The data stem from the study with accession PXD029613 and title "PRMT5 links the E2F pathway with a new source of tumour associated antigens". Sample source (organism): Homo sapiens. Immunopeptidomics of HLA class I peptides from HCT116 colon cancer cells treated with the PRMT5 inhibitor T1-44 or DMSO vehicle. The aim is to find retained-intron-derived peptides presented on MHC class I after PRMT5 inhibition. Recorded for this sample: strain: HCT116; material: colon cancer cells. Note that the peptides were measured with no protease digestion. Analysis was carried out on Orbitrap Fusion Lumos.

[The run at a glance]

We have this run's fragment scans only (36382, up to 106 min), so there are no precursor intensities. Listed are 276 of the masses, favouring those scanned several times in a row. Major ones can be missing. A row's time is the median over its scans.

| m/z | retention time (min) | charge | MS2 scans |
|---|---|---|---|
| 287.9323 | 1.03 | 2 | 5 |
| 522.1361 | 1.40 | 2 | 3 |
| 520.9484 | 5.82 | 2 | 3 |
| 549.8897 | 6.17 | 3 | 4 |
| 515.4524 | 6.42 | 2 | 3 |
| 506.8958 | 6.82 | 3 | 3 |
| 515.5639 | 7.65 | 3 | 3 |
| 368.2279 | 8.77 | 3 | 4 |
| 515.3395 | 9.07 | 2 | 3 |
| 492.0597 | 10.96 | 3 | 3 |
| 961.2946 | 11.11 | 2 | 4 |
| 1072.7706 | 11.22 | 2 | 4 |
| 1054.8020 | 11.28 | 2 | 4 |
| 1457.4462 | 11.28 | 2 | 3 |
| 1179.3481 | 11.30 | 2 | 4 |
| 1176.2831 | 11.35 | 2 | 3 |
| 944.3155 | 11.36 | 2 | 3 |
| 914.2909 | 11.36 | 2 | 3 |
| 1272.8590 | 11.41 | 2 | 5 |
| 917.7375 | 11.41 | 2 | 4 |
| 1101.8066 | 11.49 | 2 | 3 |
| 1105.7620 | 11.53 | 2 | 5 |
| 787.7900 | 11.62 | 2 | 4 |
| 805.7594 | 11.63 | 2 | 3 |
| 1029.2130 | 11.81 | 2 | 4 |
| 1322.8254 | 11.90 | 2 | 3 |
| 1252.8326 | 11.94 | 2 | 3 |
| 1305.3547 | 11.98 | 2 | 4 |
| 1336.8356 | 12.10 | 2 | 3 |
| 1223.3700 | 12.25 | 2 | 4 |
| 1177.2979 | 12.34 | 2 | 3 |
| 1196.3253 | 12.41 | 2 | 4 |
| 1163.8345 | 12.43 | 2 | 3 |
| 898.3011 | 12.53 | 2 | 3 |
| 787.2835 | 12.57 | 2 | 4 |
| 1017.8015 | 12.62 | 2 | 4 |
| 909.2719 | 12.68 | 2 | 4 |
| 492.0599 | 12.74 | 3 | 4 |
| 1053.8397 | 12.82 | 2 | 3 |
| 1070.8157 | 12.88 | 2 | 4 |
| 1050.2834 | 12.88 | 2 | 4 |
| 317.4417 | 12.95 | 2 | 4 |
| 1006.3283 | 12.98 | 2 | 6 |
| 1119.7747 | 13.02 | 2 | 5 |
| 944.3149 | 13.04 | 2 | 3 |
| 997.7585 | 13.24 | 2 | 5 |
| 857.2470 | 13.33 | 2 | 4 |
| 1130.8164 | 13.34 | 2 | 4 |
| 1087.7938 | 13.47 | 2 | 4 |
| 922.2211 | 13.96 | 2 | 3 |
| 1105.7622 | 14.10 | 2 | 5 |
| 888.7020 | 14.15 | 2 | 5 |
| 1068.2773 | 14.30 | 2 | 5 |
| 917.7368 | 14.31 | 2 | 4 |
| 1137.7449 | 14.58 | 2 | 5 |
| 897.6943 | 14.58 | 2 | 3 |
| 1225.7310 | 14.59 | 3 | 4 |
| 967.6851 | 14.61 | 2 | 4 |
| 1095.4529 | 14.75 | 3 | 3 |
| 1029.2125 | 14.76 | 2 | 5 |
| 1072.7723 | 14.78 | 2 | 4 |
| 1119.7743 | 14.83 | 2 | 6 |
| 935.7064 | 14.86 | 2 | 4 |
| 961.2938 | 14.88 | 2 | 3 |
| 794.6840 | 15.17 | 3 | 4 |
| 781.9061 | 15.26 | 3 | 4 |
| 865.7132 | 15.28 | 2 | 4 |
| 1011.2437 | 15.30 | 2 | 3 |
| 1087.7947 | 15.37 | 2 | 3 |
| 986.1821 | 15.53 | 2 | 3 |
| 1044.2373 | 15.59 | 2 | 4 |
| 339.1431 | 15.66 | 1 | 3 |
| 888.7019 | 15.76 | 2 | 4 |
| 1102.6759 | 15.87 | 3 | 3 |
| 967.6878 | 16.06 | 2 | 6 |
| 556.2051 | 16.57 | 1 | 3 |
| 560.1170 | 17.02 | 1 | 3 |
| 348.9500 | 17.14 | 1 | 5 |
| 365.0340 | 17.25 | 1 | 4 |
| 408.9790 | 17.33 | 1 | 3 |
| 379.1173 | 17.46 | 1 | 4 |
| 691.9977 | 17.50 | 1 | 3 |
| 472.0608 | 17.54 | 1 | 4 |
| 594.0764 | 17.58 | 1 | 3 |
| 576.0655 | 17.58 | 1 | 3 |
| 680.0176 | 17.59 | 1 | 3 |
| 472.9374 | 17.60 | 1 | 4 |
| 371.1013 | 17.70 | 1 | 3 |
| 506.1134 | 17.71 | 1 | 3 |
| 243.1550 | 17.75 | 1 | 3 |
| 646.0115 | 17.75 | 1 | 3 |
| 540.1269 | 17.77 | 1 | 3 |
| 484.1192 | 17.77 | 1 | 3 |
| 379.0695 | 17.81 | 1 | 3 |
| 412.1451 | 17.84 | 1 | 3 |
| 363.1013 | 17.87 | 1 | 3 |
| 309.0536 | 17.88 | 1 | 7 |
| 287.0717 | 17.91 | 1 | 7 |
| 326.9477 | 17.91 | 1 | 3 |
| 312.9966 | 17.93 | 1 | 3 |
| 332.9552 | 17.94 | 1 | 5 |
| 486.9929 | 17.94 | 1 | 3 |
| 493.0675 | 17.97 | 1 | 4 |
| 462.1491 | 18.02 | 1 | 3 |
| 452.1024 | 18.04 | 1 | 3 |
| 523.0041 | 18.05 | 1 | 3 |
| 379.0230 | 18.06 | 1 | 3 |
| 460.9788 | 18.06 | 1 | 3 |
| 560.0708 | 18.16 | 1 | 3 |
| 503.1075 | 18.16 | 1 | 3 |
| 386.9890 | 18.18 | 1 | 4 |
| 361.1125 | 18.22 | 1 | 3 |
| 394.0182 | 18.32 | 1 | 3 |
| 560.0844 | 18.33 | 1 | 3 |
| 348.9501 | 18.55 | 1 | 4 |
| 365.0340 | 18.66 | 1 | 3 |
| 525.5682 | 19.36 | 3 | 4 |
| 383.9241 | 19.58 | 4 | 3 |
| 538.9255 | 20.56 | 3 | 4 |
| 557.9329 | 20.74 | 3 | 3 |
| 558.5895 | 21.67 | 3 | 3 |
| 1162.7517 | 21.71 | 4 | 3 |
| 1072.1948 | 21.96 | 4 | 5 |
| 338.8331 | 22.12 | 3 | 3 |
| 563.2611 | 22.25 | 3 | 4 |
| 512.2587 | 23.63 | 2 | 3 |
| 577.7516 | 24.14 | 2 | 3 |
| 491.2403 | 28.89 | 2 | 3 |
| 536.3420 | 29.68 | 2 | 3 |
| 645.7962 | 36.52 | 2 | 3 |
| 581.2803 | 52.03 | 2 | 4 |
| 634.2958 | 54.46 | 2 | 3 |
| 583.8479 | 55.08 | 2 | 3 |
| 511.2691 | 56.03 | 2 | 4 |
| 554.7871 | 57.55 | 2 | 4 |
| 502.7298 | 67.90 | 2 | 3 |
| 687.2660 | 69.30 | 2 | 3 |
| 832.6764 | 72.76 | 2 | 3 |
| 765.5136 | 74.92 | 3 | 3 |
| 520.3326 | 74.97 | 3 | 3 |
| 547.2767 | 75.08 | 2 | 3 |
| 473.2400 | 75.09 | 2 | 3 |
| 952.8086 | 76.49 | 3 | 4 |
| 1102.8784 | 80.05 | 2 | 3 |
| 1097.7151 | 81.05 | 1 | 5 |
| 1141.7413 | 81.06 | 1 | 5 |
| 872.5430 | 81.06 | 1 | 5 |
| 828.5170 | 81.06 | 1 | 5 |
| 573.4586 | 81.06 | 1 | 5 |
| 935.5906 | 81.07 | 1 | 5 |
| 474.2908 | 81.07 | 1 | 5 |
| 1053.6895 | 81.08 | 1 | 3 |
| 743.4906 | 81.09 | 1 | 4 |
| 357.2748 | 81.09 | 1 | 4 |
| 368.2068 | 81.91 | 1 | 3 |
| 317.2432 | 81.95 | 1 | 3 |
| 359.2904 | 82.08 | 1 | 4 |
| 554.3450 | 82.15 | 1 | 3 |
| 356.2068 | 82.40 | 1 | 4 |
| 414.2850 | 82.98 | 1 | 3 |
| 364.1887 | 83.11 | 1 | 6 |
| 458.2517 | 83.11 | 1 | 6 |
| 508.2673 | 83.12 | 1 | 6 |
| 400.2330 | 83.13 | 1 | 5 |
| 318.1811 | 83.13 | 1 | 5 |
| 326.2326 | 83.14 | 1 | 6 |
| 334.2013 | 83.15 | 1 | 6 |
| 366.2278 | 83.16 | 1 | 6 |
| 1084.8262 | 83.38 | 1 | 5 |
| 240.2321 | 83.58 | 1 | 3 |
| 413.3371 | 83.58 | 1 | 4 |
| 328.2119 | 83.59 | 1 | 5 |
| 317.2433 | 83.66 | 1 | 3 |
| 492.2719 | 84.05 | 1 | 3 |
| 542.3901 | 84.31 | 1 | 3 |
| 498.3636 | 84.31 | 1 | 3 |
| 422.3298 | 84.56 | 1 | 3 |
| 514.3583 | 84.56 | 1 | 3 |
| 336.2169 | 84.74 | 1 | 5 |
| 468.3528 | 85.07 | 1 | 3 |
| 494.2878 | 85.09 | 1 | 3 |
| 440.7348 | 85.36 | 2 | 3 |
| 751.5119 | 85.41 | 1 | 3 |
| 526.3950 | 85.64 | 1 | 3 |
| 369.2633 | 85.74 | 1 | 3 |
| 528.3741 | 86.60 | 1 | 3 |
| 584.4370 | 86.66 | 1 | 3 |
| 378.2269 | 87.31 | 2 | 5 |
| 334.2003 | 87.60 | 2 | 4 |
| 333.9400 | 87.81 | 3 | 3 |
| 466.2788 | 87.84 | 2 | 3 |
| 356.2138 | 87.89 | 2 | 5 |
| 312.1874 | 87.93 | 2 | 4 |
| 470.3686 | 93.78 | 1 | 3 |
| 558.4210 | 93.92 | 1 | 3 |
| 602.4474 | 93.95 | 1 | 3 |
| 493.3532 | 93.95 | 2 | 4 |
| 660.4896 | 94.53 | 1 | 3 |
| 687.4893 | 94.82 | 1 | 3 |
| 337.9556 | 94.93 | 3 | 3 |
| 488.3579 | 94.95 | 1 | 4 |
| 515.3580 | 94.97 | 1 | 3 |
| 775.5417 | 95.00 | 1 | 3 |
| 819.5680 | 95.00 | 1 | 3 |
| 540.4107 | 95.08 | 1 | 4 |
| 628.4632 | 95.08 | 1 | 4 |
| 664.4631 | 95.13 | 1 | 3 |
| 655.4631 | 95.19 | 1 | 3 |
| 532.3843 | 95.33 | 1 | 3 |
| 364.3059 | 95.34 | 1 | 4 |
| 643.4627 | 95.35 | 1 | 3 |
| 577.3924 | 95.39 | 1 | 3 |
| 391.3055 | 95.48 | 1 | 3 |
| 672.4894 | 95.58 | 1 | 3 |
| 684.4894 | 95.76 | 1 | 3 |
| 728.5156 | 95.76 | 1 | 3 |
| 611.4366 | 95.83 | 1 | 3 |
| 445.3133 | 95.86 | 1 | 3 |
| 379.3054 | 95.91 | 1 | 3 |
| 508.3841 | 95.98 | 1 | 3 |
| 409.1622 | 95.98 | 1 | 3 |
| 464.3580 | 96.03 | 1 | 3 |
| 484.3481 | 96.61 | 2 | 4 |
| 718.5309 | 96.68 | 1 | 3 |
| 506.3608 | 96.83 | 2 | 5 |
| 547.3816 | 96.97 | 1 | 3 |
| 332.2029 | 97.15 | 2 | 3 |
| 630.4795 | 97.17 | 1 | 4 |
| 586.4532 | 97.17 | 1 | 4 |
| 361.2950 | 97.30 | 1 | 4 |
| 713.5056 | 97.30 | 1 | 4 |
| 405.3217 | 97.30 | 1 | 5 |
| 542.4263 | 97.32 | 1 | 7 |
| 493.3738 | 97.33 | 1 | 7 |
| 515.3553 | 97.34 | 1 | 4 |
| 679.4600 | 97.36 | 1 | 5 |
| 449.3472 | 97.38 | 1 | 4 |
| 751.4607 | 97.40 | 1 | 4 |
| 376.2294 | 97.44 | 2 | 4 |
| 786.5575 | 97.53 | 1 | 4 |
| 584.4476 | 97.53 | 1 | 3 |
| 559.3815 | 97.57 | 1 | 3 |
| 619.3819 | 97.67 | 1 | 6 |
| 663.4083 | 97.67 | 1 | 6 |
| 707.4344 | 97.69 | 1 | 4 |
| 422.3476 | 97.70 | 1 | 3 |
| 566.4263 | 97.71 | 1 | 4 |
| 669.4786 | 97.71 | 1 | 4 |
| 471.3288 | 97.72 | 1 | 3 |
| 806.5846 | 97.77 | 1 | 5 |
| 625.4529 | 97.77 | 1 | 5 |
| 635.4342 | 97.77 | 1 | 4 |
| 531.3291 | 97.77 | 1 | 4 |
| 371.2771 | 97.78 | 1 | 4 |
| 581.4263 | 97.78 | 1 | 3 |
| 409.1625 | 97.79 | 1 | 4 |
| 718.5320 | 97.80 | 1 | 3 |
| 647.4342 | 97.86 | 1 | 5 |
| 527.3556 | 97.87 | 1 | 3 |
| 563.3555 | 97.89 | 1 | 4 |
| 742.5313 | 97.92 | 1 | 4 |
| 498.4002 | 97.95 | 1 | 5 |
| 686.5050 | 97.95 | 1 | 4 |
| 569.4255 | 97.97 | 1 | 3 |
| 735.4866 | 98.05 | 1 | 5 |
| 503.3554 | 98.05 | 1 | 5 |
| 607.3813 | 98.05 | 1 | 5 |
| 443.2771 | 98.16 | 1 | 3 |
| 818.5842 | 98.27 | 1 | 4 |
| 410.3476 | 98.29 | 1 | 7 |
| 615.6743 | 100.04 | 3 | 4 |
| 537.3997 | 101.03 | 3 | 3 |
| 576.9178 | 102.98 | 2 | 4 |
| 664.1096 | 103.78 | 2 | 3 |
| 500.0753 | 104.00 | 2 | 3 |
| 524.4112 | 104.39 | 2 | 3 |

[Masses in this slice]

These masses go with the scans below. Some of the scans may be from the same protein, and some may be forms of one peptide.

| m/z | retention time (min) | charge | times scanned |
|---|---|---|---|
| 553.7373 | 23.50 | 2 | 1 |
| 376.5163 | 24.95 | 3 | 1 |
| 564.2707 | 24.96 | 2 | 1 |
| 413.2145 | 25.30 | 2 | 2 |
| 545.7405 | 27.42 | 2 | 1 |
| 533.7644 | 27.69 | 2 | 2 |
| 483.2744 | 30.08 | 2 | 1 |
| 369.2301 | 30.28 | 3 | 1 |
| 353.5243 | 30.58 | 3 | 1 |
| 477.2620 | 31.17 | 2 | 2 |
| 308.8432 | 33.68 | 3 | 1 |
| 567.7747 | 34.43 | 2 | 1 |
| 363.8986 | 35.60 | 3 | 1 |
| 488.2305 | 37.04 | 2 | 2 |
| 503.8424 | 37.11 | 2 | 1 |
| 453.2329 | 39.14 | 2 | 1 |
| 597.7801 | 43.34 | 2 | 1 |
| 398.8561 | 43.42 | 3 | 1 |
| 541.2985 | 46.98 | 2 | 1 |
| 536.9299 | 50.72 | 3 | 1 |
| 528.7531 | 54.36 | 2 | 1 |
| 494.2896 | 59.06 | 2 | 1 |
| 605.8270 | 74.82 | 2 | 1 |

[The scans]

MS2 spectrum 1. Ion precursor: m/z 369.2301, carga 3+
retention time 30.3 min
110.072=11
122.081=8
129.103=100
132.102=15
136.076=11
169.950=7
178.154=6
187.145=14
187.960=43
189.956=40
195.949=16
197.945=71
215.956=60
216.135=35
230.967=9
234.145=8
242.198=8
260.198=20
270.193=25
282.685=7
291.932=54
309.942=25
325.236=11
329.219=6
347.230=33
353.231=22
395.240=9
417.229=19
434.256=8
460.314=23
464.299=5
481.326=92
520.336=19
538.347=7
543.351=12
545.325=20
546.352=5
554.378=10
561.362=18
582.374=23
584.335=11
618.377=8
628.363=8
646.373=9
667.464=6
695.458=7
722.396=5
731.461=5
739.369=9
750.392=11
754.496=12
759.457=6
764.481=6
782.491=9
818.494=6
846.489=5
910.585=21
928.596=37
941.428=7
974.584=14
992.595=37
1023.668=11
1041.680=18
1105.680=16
Annotation: [(132.102, "y(1)"), (260.198, "y(2)"), (347.230, "y(3)"), (460.314, "y(4)"), (561.362, "y(5)"), (270.193, "b(2)"), (417.229, "b(3)"), (545.325, "b(4)"), (646.373, "b(5)"), (759.457, "b(6)"), (846.489, "b(7)"), (974.584, "b(8)"), (329.219, "y(3)-H2O"), (543.351, "y(5)-H2O"), (353.231, "b(3)-CH4SO"), (481.326, "b(4)-CH4SO"), (582.374, "b(5)-CH4SO"), (628.363, "b(5)-H2O"), (695.458, "b(6)-CH4SO"), (782.491, "b(7)-CH4SO"), (910.585, "b(8)-CH4SO"), (242.198, "a(2)"), (618.377, "a(5)"), (731.461, "a(6)"), (818.494, "a(7)"), (1105.680, "precursor")]
Call: RLM(ox)KTLSKL, confident, 99%
Protein: Protein ITPRID2 (ITPRID2, P28290)

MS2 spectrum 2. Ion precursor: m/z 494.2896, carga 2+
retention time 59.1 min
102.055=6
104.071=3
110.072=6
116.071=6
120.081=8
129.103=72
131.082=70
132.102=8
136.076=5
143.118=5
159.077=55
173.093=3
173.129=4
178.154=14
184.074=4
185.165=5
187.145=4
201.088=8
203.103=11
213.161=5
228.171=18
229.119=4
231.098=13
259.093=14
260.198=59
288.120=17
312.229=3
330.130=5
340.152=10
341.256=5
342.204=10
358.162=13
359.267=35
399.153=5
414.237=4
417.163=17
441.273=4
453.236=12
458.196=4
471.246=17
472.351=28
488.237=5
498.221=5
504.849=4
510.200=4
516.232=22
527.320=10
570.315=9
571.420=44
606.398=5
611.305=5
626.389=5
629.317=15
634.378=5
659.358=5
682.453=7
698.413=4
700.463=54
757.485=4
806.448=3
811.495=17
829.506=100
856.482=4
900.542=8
Annotation: [(132.102, "y(1)"), (260.198, "y(2)"), (359.267, "y(3)"), (472.351, "y(4)"), (571.420, "y(5)"), (700.463, "y(6)"), (829.506, "y(7)"), (900.542, "y(8)"), (159.077, "b(2)"), (288.120, "b(3)"), (417.163, "b(4)"), (516.232, "b(5)"), (629.317, "b(6)"), (856.482, "b(8)"), (341.256, "y(3)-H2O"), (682.453, "y(6)-H2O"), (811.495, "y(7)-H2O"), (399.153, "b(4)-H2O"), (498.221, "b(5)-H2O"), (611.305, "b(6)-H2O"), (131.082, "a(2)"), (488.237, "a(5)"), (173.093, "internal-AE-CO"), (185.165, "internal-VI-CO"), (201.088, "internal-AE"), (213.161, "internal-VI"), (228.171, "internal-VK"), (229.119, "internal-EV"), (231.098, "internal-EE-CO"), (259.093, "internal-EE"), (312.229, "internal-VIV"), (330.130, "internal-AEE"), (340.152, "internal-EEV-H2O"), (342.204, "internal-EVI"), (358.162, "internal-EEV"), (441.273, "internal-EVIV"), (471.246, "internal-EEVI"), (102.055, "imm E")]
Call: SAEEVIVKL, confident, 99%
Protein: Ubiquitin carboxyl-terminal hydrolase 19 (USP19, O94966)

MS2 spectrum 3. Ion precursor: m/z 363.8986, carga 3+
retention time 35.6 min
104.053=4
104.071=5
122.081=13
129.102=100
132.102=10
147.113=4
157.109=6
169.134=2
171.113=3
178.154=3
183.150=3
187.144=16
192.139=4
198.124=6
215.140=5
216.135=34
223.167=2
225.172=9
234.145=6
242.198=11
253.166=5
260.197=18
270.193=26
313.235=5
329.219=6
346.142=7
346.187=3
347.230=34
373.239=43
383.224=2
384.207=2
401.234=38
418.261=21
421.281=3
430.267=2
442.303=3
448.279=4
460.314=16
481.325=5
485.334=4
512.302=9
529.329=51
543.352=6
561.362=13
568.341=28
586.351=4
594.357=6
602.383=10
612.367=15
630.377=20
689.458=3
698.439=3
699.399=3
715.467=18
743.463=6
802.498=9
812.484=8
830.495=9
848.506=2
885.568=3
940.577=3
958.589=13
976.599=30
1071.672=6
Relative to scan 1, this peptide measures about 15.99 Da lighter. The peaks in common include that scan's b(2), y(1), y(2), y(3), y(4) and y(5). Moved by the same mass: scan 1's b(3) to 401.234, b(4) to 529.329, b(5) to 630.377, b(6) to 743.463, b(7) to 830.495.
Annotation: [(132.102, "y(1)"), (260.197, "y(2)"), (347.230, "y(3)"), (460.314, "y(4)"), (561.362, "y(5)"), (689.458, "y(6)"), (270.193, "b(2)"), (401.234, "b(3)"), (529.329, "b(4)"), (630.377, "b(5)"), (743.463, "b(6)"), (830.495, "b(7)"), (958.589, "b(8)"), (329.219, "y(3)-H2O"), (442.303, "y(4)-H2O"), (543.352, "y(5)-H2O"), (253.166, "b(2)-NH3"), (383.224, "b(3)-H2O"), (384.207, "b(3)-NH3"), (512.302, "b(4)-NH3"), (612.367, "b(5)-H2O"), (812.484, "b(7)-H2O"), (940.577, "b(8)-H2O"), (242.198, "a(2)"), (373.239, "a(3)"), (602.383, "a(5)"), (715.467, "a(6)"), (802.498, "a(7)"), (187.144, "internal-TL-CO"), (198.124, "internal-SK-H2O"), (215.140, "internal-TL"), (216.135, "internal-SK"), (430.267, "internal-KTLS"), (104.053, "imm M")]
Call: RLMKTLSKL, confident, 99%
Protein: Protein ITPRID2 (ITPRID2, P28290)

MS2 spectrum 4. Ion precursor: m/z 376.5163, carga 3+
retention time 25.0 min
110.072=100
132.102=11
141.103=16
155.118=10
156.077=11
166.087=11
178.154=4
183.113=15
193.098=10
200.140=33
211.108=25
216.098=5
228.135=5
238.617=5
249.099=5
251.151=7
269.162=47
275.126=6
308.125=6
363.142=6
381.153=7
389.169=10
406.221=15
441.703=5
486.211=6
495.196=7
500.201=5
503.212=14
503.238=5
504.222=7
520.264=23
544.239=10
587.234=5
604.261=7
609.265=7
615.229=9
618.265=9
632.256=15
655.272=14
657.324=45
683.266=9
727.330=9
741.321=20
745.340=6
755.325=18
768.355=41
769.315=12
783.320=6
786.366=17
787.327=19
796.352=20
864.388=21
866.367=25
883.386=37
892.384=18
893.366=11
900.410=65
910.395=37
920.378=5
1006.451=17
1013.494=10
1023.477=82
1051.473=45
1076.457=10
Annotation: [(132.102, "y(1)"), (269.162, "y(2)"), (406.221, "y(3)"), (520.264, "y(4)"), (657.324, "y(5)"), (786.366, "y(6)"), (900.410, "y(7)"), (1013.494, "y(8)"), (228.135, "b(2)"), (251.151, "y(2)-H2O"), (503.238, "y(4)-NH3"), (768.355, "y(6)-H2O"), (883.386, "y(7)-NH3"), (441.703, "y(7)-H2O^2"), (211.108, "b(2)-NH3"), (200.140, "a(2)"), (275.126, "internal-HH"), (363.142, "internal-NEH-H2O"), (381.153, "internal-NEH"), (389.169, "internal-HNH"), (495.196, "internal-NEHN"), (110.072, "imm H")]
Call: NLNEHNHHL, confident, 99%
Protein: C-terminal-binding protein 2 (CTBP2, P56545)

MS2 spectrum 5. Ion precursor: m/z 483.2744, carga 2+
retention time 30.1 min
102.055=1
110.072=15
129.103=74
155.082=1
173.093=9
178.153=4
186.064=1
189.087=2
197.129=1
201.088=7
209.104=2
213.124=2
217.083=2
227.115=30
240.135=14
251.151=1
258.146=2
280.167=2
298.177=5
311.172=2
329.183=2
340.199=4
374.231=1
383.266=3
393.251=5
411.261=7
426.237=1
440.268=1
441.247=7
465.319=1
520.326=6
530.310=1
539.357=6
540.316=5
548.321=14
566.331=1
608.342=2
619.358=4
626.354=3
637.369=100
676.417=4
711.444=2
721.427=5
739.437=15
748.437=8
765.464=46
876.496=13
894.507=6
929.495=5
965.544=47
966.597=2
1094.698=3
Annotation: [(227.115, "y(2)"), (340.199, "y(3)"), (441.247, "y(4)"), (540.316, "y(5)"), (637.369, "y(6)"), (765.464, "y(7)"), (894.507, "y(8)"), (201.088, "b(2)"), (329.183, "b(3)"), (426.237, "b(4)"), (626.354, "b(6)"), (739.437, "b(7)"), (876.496, "b(8)"), (209.104, "y(2)-H2O"), (619.358, "y(6)-H2O"), (748.437, "y(7)-NH3"), (374.231, "y(7)-H2O^2"), (311.172, "b(3)-H2O"), (608.342, "b(6)-H2O"), (721.427, "b(7)-H2O"), (173.093, "a(2)"), (711.444, "a(7)"), (965.544, "precursor"), (197.129, "internal-PV"), (240.135, "internal-EK-H2O"), (251.151, "internal-IH"), (258.146, "internal-EK"), (280.167, "internal-PVT-H2O"), (298.177, "internal-PVT"), (411.261, "internal-PVTI"), (548.321, "internal-PVTIH"), (102.055, "imm E"), (110.072, "imm H")]
Call: AEKPVTIHA, confident, 99%
Protein: Insulin-like growth factor 2 mRNA-binding protein 2 (IGF2BP2, Q9Y6M1)

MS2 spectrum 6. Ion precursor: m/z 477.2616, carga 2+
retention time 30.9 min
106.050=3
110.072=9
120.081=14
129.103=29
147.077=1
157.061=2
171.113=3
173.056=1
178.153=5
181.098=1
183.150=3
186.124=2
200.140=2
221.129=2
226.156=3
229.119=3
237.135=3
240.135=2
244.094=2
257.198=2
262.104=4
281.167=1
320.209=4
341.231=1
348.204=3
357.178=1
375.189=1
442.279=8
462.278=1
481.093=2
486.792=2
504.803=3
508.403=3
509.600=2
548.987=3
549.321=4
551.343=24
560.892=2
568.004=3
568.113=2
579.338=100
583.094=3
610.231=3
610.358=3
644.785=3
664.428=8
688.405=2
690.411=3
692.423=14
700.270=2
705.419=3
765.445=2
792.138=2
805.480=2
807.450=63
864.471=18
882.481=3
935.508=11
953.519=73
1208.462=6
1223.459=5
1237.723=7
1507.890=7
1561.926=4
Annotation: [(147.077, "y(1)"), (262.104, "y(2)"), (375.189, "y(3)"), (200.140, "b(2)"), (442.279, "b(4)"), (579.338, "b(5)"), (692.423, "b(6)"), (807.450, "b(7)"), (244.094, "y(2)-H2O"), (357.178, "y(3)-H2O"), (281.167, "b(5)-H2O^2"), (551.343, "a(5)"), (664.428, "a(6)"), (953.519, "precursor"), (229.119, "internal-ID"), (110.072, "imm H")]
Call: KANKHIDQ, fairly confident, 95%
Protein: Guanylyl cyclase-activating protein 3 (GUCA1C, O95843)

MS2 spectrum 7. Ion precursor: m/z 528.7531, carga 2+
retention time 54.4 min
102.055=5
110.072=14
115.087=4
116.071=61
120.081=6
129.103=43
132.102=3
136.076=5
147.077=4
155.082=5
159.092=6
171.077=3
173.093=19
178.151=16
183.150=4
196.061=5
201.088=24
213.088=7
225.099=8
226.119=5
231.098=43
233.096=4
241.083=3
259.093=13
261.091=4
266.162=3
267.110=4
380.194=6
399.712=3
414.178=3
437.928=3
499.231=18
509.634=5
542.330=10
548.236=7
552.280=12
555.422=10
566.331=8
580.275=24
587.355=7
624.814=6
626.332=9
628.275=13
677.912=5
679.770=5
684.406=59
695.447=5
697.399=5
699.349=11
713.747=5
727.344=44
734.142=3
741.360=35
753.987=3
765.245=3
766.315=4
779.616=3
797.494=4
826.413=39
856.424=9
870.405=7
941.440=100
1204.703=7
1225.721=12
Annotation: [(116.071, "y(1)"), (231.098, "y(2)"), (856.424, "y(7)"), (201.088, "b(2)"), (580.275, "b(5)"), (727.344, "b(6)"), (826.413, "b(7)"), (941.440, "b(8)"), (213.088, "y(2)-H2O"), (173.093, "a(2)"), (552.280, "a(5)"), (699.349, "a(6)"), (267.110, "internal-EH"), (380.194, "internal-IEH"), (414.178, "internal-EHF"), (499.231, "internal-HFVD"), (102.055, "imm E"), (110.072, "imm H"), (120.081, "imm F")]
Call: AEIEHFVDP, confident, 98%
Protein: Glycine--tRNA ligase (GARS1, P41250)

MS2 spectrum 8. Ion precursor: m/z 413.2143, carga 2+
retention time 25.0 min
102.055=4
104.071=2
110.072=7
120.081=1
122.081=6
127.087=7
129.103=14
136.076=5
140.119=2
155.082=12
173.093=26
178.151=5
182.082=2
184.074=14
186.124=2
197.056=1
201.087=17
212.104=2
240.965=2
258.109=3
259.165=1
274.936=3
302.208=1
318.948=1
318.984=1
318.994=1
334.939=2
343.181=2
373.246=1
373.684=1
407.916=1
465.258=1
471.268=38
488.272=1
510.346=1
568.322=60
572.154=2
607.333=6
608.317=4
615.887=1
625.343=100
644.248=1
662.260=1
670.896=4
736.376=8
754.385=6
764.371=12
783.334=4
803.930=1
Annotation: [(471.268, "y(5)"), (568.322, "y(6)"), (625.343, "y(7)"), (754.385, "y(8)"), (201.087, "b(2)"), (258.109, "b(3)"), (736.376, "b(8)"), (608.317, "y(7)-NH3"), (173.093, "a(2)"), (127.087, "internal-GP-CO"), (155.082, "internal-GP"), (212.104, "internal-GPG"), (102.055, "imm E")]
Call: AEGPGPRAA, confident, 98%
Protein: SLC2A4 regulator (SLC2A4RG, Q9NR83)

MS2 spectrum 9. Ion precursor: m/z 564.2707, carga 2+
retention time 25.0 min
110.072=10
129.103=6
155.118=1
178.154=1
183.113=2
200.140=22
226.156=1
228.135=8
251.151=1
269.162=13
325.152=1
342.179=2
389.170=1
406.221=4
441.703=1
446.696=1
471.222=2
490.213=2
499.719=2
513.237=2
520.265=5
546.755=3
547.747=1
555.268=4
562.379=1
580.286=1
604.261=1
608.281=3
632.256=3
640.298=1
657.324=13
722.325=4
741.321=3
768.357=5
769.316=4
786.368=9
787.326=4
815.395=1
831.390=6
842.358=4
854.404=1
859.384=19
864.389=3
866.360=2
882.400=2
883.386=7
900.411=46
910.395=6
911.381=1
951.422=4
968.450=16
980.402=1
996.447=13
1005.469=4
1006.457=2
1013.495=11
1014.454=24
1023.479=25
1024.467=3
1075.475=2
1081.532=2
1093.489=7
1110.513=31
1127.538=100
Same neutral mass as scan 4, at another charge and at about the same time. Shared peaks include scan 4's b(2), y(2), y(3), y(4), y(5), y(6), y(7) and y(8).
Annotation: [(269.162, "y(2)"), (406.221, "y(3)"), (520.265, "y(4)"), (657.324, "y(5)"), (786.368, "y(6)"), (900.411, "y(7)"), (1013.495, "y(8)"), (228.135, "b(2)"), (342.179, "b(3)"), (471.222, "b(4)"), (608.281, "b(5)"), (722.325, "b(6)"), (859.384, "b(7)"), (996.447, "b(8)"), (251.151, "y(2)-H2O"), (640.298, "y(5)-NH3"), (768.357, "y(6)-H2O"), (882.400, "y(7)-H2O"), (883.386, "y(7)-NH3"), (441.703, "y(7)-H2O^2"), (325.152, "b(3)-NH3"), (842.358, "b(7)-NH3"), (490.213, "b(8)-NH3^2"), (200.140, "a(2)"), (580.286, "a(5)"), (831.390, "a(7)"), (968.450, "a(8)"), (555.268, "precursor-H2O^2"), (1127.538, "precursor"), (389.170, "internal-HNH"), (110.072, "imm H")]
Call: NLNEHNHHL, confident, 99%
Protein: C-terminal-binding protein 2 (CTBP2, P56545)

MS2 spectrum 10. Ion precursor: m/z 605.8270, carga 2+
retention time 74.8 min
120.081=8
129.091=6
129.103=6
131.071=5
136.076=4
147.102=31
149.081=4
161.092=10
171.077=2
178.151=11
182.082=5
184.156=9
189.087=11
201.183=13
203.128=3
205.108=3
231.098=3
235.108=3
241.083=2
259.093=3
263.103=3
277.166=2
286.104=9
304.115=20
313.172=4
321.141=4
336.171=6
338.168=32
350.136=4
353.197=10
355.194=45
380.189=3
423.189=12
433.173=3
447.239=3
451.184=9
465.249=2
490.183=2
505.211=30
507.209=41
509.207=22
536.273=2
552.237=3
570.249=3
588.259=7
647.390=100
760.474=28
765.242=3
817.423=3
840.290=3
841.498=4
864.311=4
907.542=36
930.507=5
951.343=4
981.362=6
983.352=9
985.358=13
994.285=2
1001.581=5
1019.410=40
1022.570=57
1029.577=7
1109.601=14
Annotation: [(182.082, "y(1)"), (647.390, "y(5)"), (760.474, "y(6)"), (907.542, "y(7)"), (1022.570, "y(8)"), (1109.601, "y(9)"), (189.087, "b(2)"), (304.115, "b(3)"), (451.184, "b(4)"), (817.423, "b(7)"), (930.507, "b(8)"), (1029.577, "b(9)"), (171.077, "b(2)-H2O"), (286.104, "b(3)-H2O"), (433.173, "b(4)-H2O"), (161.092, "a(2)"), (423.189, "a(4)"), (1001.581, "a(9)"), (235.108, "internal-DF-CO"), (263.103, "internal-DF"), (350.136, "internal-SDF"), (120.081, "imm F"), (136.076, "imm Y")]
Call: TSDFIPRLVY, confident, 99%
Protein: Anoctamin-1 (ANO1, Q5XXA6) (or a close relative)

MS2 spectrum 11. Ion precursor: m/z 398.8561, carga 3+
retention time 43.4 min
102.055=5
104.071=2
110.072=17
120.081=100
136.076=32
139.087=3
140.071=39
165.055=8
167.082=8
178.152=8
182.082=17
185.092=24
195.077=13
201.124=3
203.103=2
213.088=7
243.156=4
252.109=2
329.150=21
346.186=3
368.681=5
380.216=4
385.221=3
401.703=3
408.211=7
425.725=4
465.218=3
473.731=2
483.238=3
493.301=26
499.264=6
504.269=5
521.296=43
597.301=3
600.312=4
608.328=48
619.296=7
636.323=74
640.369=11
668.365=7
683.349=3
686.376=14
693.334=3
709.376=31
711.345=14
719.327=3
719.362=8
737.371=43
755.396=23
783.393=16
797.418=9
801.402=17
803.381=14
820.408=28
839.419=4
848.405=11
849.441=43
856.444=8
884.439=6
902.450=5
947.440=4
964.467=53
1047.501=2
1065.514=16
Annotation: [(182.082, "y(1)"), (329.150, "y(2)"), (368.681, "y(5)^2"), (849.441, "y(6)"), (964.467, "y(7)"), (1065.514, "y(8)"), (719.327, "y(5)-NH3"), (947.440, "y(7)-NH3"), (473.731, "y(7)-H2O^2"), (1047.501, "y(8)-H2O"), (213.088, "b(2)-H2O"), (597.301, "b(5)-H2O"), (711.345, "b(6)-H2O"), (848.405, "b(7)-H2O"), (102.055, "a(1)"), (203.103, "a(2)"), (385.221, "internal-DLR"), (408.211, "internal-RNH"), (499.264, "internal-DLRN"), (521.296, "internal-LRNH"), (110.072, "imm H"), (120.081, "imm F"), (136.076, "imm Y")]
Call: ETDLRNHFY, confident, 99%
Protein: Pre-mRNA-splicing factor RBM22 (RBM22, Q9NW64)

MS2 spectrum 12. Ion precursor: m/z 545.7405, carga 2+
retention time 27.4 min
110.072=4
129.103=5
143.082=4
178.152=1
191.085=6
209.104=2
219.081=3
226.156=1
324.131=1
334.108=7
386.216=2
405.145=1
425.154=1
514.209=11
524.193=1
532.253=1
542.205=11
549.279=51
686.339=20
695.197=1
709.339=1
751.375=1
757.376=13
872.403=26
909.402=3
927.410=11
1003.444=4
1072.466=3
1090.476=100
Annotation: [(549.279, "y(4)"), (686.339, "y(5)"), (757.376, "y(6)"), (872.403, "y(7)"), (1003.444, "y(8)"), (219.081, "b(2)"), (334.108, "b(3)"), (405.145, "b(4)"), (542.205, "b(5)"), (909.402, "b(8)"), (532.253, "y(4)-NH3"), (524.193, "b(5)-H2O"), (191.085, "a(2)"), (514.209, "a(5)"), (1090.476, "precursor"), (209.104, "internal-AH"), (324.131, "internal-DAH"), (110.072, "imm H")]
Call: SMDAHPNRY, confident, 99%
Protein: Protein argonaute-2 (AGO2, Q9UKV8)

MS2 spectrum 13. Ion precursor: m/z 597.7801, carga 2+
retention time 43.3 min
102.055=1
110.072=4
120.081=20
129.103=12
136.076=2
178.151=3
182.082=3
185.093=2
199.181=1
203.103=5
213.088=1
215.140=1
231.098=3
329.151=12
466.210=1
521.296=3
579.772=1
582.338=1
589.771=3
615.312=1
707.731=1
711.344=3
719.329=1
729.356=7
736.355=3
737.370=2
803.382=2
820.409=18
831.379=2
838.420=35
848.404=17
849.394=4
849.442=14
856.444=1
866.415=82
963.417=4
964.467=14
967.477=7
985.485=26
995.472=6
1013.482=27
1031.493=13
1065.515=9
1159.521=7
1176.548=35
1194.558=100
Same neutral mass as scan 11, in a different charge state and at about the same time. Recurring here: scan 11's y(1), y(2), y(6), y(7) and y(8).
Annotation: [(182.082, "y(1)"), (329.151, "y(2)"), (466.210, "y(3)"), (736.355, "y(5)"), (849.442, "y(6)"), (964.467, "y(7)"), (1065.515, "y(8)"), (231.098, "b(2)"), (615.312, "b(5)"), (729.356, "b(6)"), (866.415, "b(7)"), (1013.482, "b(8)"), (719.329, "y(5)-NH3"), (213.088, "b(2)-H2O"), (711.344, "b(6)-H2O"), (848.404, "b(7)-H2O"), (849.394, "b(7)-NH3"), (995.472, "b(8)-H2O"), (102.055, "a(1)"), (203.103, "a(2)"), (838.420, "a(7)"), (985.485, "a(8)"), (1194.558, "precursor"), (521.296, "internal-LRNH"), (110.072, "imm H"), (120.081, "imm F"), (136.076, "imm Y")]
Call: ETDLRNHFY, confident, 99%
Protein: Pre-mRNA-splicing factor RBM22 (RBM22, Q9NW64)

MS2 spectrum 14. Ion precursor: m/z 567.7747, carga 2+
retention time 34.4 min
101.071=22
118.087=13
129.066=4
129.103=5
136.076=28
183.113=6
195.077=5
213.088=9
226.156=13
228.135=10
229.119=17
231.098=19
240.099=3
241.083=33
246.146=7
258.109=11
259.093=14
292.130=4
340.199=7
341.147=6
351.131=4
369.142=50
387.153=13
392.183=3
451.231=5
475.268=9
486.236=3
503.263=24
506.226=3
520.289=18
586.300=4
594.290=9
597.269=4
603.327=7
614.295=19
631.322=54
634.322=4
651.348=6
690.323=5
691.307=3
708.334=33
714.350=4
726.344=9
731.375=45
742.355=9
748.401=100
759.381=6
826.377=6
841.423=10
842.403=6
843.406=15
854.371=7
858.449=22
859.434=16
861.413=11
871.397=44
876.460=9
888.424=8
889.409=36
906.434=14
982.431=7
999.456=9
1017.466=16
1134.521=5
Annotation: [(118.087, "y(1)"), (246.146, "y(2)"), (651.348, "y(5)"), (748.401, "y(6)"), (876.460, "y(7)"), (259.093, "b(2)"), (387.153, "b(3)"), (726.344, "b(6)"), (889.409, "b(7)"), (1017.466, "b(8)"), (228.135, "y(2)-H2O"), (229.119, "y(2)-NH3"), (392.183, "y(3)-NH3"), (506.226, "y(4)-NH3"), (634.322, "y(5)-NH3"), (731.375, "y(6)-NH3"), (859.434, "y(7)-NH3"), (241.083, "b(2)-H2O"), (369.142, "b(3)-H2O"), (594.290, "b(5)-H2O"), (708.334, "b(6)-H2O"), (871.397, "b(7)-H2O"), (999.456, "b(8)-H2O"), (231.098, "a(2)"), (861.413, "a(7)"), (226.156, "internal-PK"), (240.099, "internal-EQ-H2O"), (258.109, "internal-EQ"), (292.130, "internal-YQ"), (340.199, "internal-PKN"), (503.263, "internal-PKNY"), (631.322, "internal-PKNYQ"), (101.071, "imm Q"), (136.076, "imm Y")]
Call: EEQPKNYQV, confident, 99%
Protein: Protein farnesyltransferase/geranylgeranyltransferase type-1 subunit alpha (FNTA, P49354)

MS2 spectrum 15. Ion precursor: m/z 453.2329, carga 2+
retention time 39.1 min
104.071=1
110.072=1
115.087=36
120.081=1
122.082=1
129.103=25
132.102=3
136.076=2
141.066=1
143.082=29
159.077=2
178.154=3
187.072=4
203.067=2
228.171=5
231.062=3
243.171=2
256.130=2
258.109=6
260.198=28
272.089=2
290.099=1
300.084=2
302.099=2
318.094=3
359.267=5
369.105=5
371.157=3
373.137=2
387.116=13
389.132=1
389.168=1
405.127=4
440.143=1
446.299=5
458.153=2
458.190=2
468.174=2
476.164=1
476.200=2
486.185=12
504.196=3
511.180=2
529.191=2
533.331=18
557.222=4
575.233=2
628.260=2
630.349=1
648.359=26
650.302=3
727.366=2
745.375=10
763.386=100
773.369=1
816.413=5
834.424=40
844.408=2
Annotation: [(132.102, "y(1)"), (260.198, "y(2)"), (359.267, "y(3)"), (446.299, "y(4)"), (533.331, "y(5)"), (648.359, "y(6)"), (763.386, "y(7)"), (834.424, "y(8)"), (143.082, "b(2)"), (258.109, "b(3)"), (373.137, "b(4)"), (243.171, "y(2)-NH3"), (630.349, "y(6)-H2O"), (745.375, "y(7)-H2O"), (816.413, "y(8)-H2O"), (529.191, "b(6)-H2O"), (628.260, "b(7)-H2O"), (115.087, "a(2)"), (159.077, "internal-AD-CO"), (187.072, "internal-AD"), (203.067, "internal-DS"), (228.171, "internal-VK"), (231.062, "internal-DD"), (272.089, "internal-DSS-H2O"), (290.099, "internal-DSS"), (300.084, "internal-DDS-H2O"), (302.099, "internal-ADD"), (318.094, "internal-DDS"), (389.132, "internal-ADDS"), (389.168, "internal-DSSV"), (405.127, "internal-DDSS")]
Call: AADDSSVKL, confident, 99%
Protein: Pre-mRNA-processing factor 19 (PRPF19, Q9UMS4)

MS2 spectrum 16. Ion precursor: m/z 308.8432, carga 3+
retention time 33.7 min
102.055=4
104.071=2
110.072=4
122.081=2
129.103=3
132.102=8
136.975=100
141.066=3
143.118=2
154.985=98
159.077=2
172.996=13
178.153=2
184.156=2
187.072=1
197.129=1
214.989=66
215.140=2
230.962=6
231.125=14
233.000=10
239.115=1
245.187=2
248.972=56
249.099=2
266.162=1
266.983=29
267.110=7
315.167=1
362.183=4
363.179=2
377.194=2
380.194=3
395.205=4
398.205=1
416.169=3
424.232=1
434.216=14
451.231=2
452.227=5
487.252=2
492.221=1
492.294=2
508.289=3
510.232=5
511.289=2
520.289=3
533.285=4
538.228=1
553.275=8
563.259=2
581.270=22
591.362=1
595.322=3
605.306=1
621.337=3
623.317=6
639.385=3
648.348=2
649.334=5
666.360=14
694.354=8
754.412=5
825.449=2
Annotation: [(132.102, "y(1)"), (245.187, "y(2)"), (511.289, "y(4)"), (639.385, "y(5)"), (754.412, "y(6)"), (825.449, "y(7)"), (533.285, "b(5)-H2O"), (143.118, "a(2)"), (102.055, "imm E"), (110.072, "imm H")]
Call: VADKHELL, fairly confident, 90%
Protein: Eukaryotic translation initiation factor 3 subunit H (EIF3H, O15372)

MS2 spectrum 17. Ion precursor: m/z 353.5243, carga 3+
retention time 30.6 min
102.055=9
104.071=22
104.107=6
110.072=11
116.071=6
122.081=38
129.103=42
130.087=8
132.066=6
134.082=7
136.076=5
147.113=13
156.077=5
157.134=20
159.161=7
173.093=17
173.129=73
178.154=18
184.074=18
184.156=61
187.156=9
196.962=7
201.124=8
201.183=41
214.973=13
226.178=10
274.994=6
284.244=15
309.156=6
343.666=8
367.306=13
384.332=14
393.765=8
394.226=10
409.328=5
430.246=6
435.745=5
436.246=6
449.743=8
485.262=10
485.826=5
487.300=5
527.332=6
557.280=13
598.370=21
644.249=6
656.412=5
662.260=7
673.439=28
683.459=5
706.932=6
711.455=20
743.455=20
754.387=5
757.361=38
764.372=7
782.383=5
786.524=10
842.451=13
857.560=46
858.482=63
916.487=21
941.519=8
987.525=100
Annotation: [(743.455, "y(6)"), (858.482, "y(7)"), (987.525, "y(8)"), (757.361, "b(6)"), (485.262, "b(8)^2"), (173.093, "a(2)"), (557.280, "internal-DRER"), (102.055, "imm E")]
Call: AEDRERLVA, fairly confident, 95%
Protein: Dehydrogenase/reductase SDR family member 4-like 2 (DHRS4L2, Q6PKH6) (or a close relative)

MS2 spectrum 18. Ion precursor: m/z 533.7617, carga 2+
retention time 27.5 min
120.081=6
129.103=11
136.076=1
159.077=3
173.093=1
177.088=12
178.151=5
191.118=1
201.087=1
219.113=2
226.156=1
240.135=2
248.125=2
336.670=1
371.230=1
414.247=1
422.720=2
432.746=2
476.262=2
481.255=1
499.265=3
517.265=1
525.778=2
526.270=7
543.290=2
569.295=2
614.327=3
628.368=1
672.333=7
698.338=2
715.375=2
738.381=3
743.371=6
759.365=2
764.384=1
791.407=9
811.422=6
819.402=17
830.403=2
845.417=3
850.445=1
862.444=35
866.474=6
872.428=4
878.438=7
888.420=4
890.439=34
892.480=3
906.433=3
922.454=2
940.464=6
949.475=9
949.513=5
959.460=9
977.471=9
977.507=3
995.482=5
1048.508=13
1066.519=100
Annotation: [(177.088, "y(2)"), (248.125, "y(3)"), (414.247, "b(3)"), (543.290, "b(4)"), (672.333, "b(5)"), (336.670, "b(5)^2"), (819.402, "b(6)"), (890.439, "b(7)"), (977.471, "b(8)"), (159.077, "y(2)-H2O"), (872.428, "b(7)-H2O"), (959.460, "b(8)-H2O"), (791.407, "a(6)"), (862.444, "a(7)"), (949.475, "a(8)"), (1066.519, "precursor"), (120.081, "imm F")]
Call: REKEEFASA, confident, 99%
Protein: Telomere length regulation protein TEL2 homolog (TELO2, Q9Y4R8)

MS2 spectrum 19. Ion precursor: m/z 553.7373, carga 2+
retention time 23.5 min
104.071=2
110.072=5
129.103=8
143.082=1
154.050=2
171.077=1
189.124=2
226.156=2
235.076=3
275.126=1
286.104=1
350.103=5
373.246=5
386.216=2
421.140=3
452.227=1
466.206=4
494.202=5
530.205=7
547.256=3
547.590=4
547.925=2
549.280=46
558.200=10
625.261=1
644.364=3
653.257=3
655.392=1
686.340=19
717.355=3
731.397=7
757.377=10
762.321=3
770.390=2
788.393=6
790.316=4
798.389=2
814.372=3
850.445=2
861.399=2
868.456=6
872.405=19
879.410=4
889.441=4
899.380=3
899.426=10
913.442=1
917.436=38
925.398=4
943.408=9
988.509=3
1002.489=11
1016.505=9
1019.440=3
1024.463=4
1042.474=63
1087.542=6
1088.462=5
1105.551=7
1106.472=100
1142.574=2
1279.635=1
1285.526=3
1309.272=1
Against scan 12, the neutral mass is about 15.99 Da heavier. The peaks in common include scan 12's y(4), y(5), y(6) and y(7). Moved by the same mass: scan 12's b(2) to 235.076, b(3) to 350.103, b(4) to 421.140, b(5) to 558.200, b(8) to 925.398.
Annotation: [(452.227, "y(3)"), (549.280, "y(4)"), (686.340, "y(5)"), (757.377, "y(6)"), (872.405, "y(7)"), (1019.440, "y(8)"), (235.076, "b(2)"), (350.103, "b(3)"), (421.140, "b(4)"), (558.200, "b(5)"), (925.398, "b(8)"), (171.077, "b(2)-CH4SO"), (286.104, "b(3)-CH4SO"), (494.202, "b(5)-CH4SO"), (861.399, "b(8)-CH4SO"), (530.205, "a(5)"), (1106.472, "precursor"), (110.072, "imm H")]
Call: SM(ox)DAHPNRY, confident, 99%
Protein: Protein argonaute-2 (AGO2, Q9UKV8)

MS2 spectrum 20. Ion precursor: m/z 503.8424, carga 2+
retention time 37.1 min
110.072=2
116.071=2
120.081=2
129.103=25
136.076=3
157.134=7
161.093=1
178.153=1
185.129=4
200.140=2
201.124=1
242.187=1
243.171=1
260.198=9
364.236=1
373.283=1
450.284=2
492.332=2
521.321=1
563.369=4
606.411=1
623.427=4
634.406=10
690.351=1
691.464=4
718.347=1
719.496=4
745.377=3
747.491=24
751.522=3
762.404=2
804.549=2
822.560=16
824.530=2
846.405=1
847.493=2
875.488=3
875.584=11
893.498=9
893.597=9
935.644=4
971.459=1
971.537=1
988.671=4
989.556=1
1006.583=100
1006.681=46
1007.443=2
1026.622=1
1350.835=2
Annotation: [(260.198, "y(2)"), (373.283, "y(3)"), (623.427, "y(5)"), (751.522, "y(6)"), (822.560, "y(7)"), (935.644, "y(8)"), (185.129, "b(2)"), (521.321, "b(5)"), (634.406, "b(6)"), (747.491, "b(7)"), (875.584, "b(8)"), (242.187, "y(2)-H2O"), (243.171, "y(2)-NH3"), (157.134, "a(2)"), (606.411, "a(6)"), (719.496, "a(7)"), (1006.681, "precursor"), (364.236, "internal-HLI"), (450.284, "internal-LAKH"), (492.332, "internal-KHLI"), (110.072, "imm H")]
Call: ALAKHLIKI, confident, 99%
Protein: EH domain-containing protein 4 (EHD4, Q9H223)

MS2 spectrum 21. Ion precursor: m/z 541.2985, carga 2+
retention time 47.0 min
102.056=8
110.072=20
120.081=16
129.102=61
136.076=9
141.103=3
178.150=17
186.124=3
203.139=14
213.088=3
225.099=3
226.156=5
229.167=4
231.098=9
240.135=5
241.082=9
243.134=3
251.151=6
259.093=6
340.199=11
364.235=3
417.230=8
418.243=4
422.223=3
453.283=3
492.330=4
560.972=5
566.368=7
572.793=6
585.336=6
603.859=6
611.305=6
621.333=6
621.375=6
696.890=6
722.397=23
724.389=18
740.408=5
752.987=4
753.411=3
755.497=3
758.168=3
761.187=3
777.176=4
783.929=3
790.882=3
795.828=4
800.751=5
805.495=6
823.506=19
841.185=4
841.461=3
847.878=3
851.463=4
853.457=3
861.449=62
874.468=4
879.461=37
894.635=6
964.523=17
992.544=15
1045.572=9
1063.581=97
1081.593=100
Annotation: [(203.139, "y(2)"), (340.199, "y(3)"), (453.283, "y(4)"), (566.368, "y(5)"), (823.506, "y(7)"), (259.093, "b(2)"), (879.461, "b(7)"), (992.544, "b(8)"), (805.495, "y(7)-H2O"), (241.082, "b(2)-H2O"), (611.305, "b(5)-H2O"), (724.389, "b(6)-H2O"), (861.449, "b(7)-H2O"), (102.056, "a(1)"), (231.098, "a(2)"), (851.463, "a(7)"), (1081.593, "precursor"), (364.235, "internal-LLH"), (492.330, "internal-KLLH"), (110.072, "imm H")]
Call: EEEKLLHLA, confident, 99%
Protein: Cell division cycle 5-like protein (CDC5L, Q99459)

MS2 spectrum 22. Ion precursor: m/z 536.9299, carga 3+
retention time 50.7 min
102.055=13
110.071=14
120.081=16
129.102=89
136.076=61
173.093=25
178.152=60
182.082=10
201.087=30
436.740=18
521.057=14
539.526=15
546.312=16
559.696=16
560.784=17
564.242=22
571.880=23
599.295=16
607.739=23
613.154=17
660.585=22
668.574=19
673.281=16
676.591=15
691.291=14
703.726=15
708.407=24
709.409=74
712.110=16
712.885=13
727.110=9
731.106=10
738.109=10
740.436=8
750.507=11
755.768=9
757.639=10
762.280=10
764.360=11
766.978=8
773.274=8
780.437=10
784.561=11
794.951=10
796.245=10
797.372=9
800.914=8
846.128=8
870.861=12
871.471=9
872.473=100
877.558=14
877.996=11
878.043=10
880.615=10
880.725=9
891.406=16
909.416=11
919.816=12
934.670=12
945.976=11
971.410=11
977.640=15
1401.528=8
Annotation: no ion series assigned
Call: unassigned

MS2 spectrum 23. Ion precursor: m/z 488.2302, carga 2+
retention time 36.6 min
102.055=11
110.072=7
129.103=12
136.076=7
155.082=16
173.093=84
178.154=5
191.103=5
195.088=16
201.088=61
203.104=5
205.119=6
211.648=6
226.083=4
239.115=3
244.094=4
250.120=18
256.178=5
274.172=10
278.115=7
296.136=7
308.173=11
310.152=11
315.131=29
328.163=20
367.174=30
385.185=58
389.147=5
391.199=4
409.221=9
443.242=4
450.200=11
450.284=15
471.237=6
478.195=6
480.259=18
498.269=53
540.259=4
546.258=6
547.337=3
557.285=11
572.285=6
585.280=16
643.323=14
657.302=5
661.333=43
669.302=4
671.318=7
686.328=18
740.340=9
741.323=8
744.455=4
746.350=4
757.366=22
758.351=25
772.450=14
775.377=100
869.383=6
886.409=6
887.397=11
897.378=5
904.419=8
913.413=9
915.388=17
Annotation: [(191.103, "y(2)"), (328.163, "y(3)"), (385.185, "y(4)"), (498.269, "y(5)"), (661.333, "y(6)"), (775.377, "y(7)"), (904.419, "y(8)"), (201.088, "b(2)"), (315.131, "b(3)"), (478.195, "b(4)"), (886.409, "b(8)"), (310.152, "y(3)-H2O"), (367.174, "y(4)-H2O"), (480.259, "y(5)-H2O"), (643.323, "y(6)-H2O"), (757.366, "y(7)-H2O"), (758.351, "y(7)-NH3"), (887.397, "y(8)-NH3"), (869.383, "b(8)-NH3"), (173.093, "a(2)"), (450.200, "a(4)"), (195.088, "internal-GH"), (226.083, "internal-EN-H2O"), (239.115, "internal-HT"), (244.094, "internal-EN"), (250.120, "internal-NY-CO"), (278.115, "internal-NY"), (296.136, "internal-GHT"), (308.173, "internal-LGH"), (391.199, "internal-NYL"), (409.221, "internal-LGHT"), (471.237, "internal-YLGH"), (102.055, "imm E"), (110.072, "imm H"), (136.076, "imm Y")]
Call: AENYLGHTA, confident, 99%
Protein: Stress-70 protein, mitochondrial (HSPA9, P38646)

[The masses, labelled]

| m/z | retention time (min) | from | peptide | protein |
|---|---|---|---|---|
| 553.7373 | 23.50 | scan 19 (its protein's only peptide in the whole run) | SM(ox)DAHPNRY | AGO2 (rests on one peptide) |
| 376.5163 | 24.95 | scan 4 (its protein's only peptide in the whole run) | NLNEHNHHL | CTBP2 (rests on one peptide) |
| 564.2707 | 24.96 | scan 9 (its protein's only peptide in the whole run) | NLNEHNHHL | CTBP2 (rests on one peptide) |
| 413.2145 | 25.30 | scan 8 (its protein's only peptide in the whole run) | AEGPGPRAA | SLC2A4RG (rests on one peptide) |
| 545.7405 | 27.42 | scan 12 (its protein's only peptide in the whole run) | SMDAHPNRY | AGO2 (rests on one peptide) |
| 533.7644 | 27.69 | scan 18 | REKEEFASA | TELO2 |
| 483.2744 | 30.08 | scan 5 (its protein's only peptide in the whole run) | AEKPVTIHA | IGF2BP2 (rests on one peptide) |
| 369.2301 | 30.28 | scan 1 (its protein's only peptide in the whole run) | RLM(ox)KTLSKL | ITPRID2 (rests on one peptide) |
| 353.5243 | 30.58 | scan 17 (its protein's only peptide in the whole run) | AEDRERLVA | DHRS4L2 (or a close relative) (rests on one peptide) |
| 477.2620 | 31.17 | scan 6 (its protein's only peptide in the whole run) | KANKHIDQ | GUCA1C (rests on one peptide) |
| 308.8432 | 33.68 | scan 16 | VADKHELL | EIF3H |
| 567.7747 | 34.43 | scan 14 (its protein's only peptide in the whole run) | EEQPKNYQV | FNTA (rests on one peptide) |
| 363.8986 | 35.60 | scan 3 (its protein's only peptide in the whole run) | RLMKTLSKL | ITPRID2 (rests on one peptide) |
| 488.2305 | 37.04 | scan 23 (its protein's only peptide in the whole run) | AENYLGHTA | HSPA9 (rests on one peptide) |
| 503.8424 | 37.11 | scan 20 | ALAKHLIKI | EHD4 |
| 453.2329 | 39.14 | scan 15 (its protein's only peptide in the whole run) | AADDSSVKL | PRPF19 (rests on one peptide) |
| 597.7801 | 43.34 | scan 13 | ETDLRNHFY | RBM22 |
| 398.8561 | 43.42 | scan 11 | ETDLRNHFY | RBM22 |
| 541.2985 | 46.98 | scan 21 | EEEKLLHLA | CDC5L |
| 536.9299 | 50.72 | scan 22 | unknown | - |
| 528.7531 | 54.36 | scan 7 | AEIEHFVDP | GARS1 |
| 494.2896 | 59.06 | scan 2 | SAEEVIVKL | USP19 |
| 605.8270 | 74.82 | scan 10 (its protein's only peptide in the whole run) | TSDFIPRLVY | ANO1 (or a close relative) (rests on one peptide) |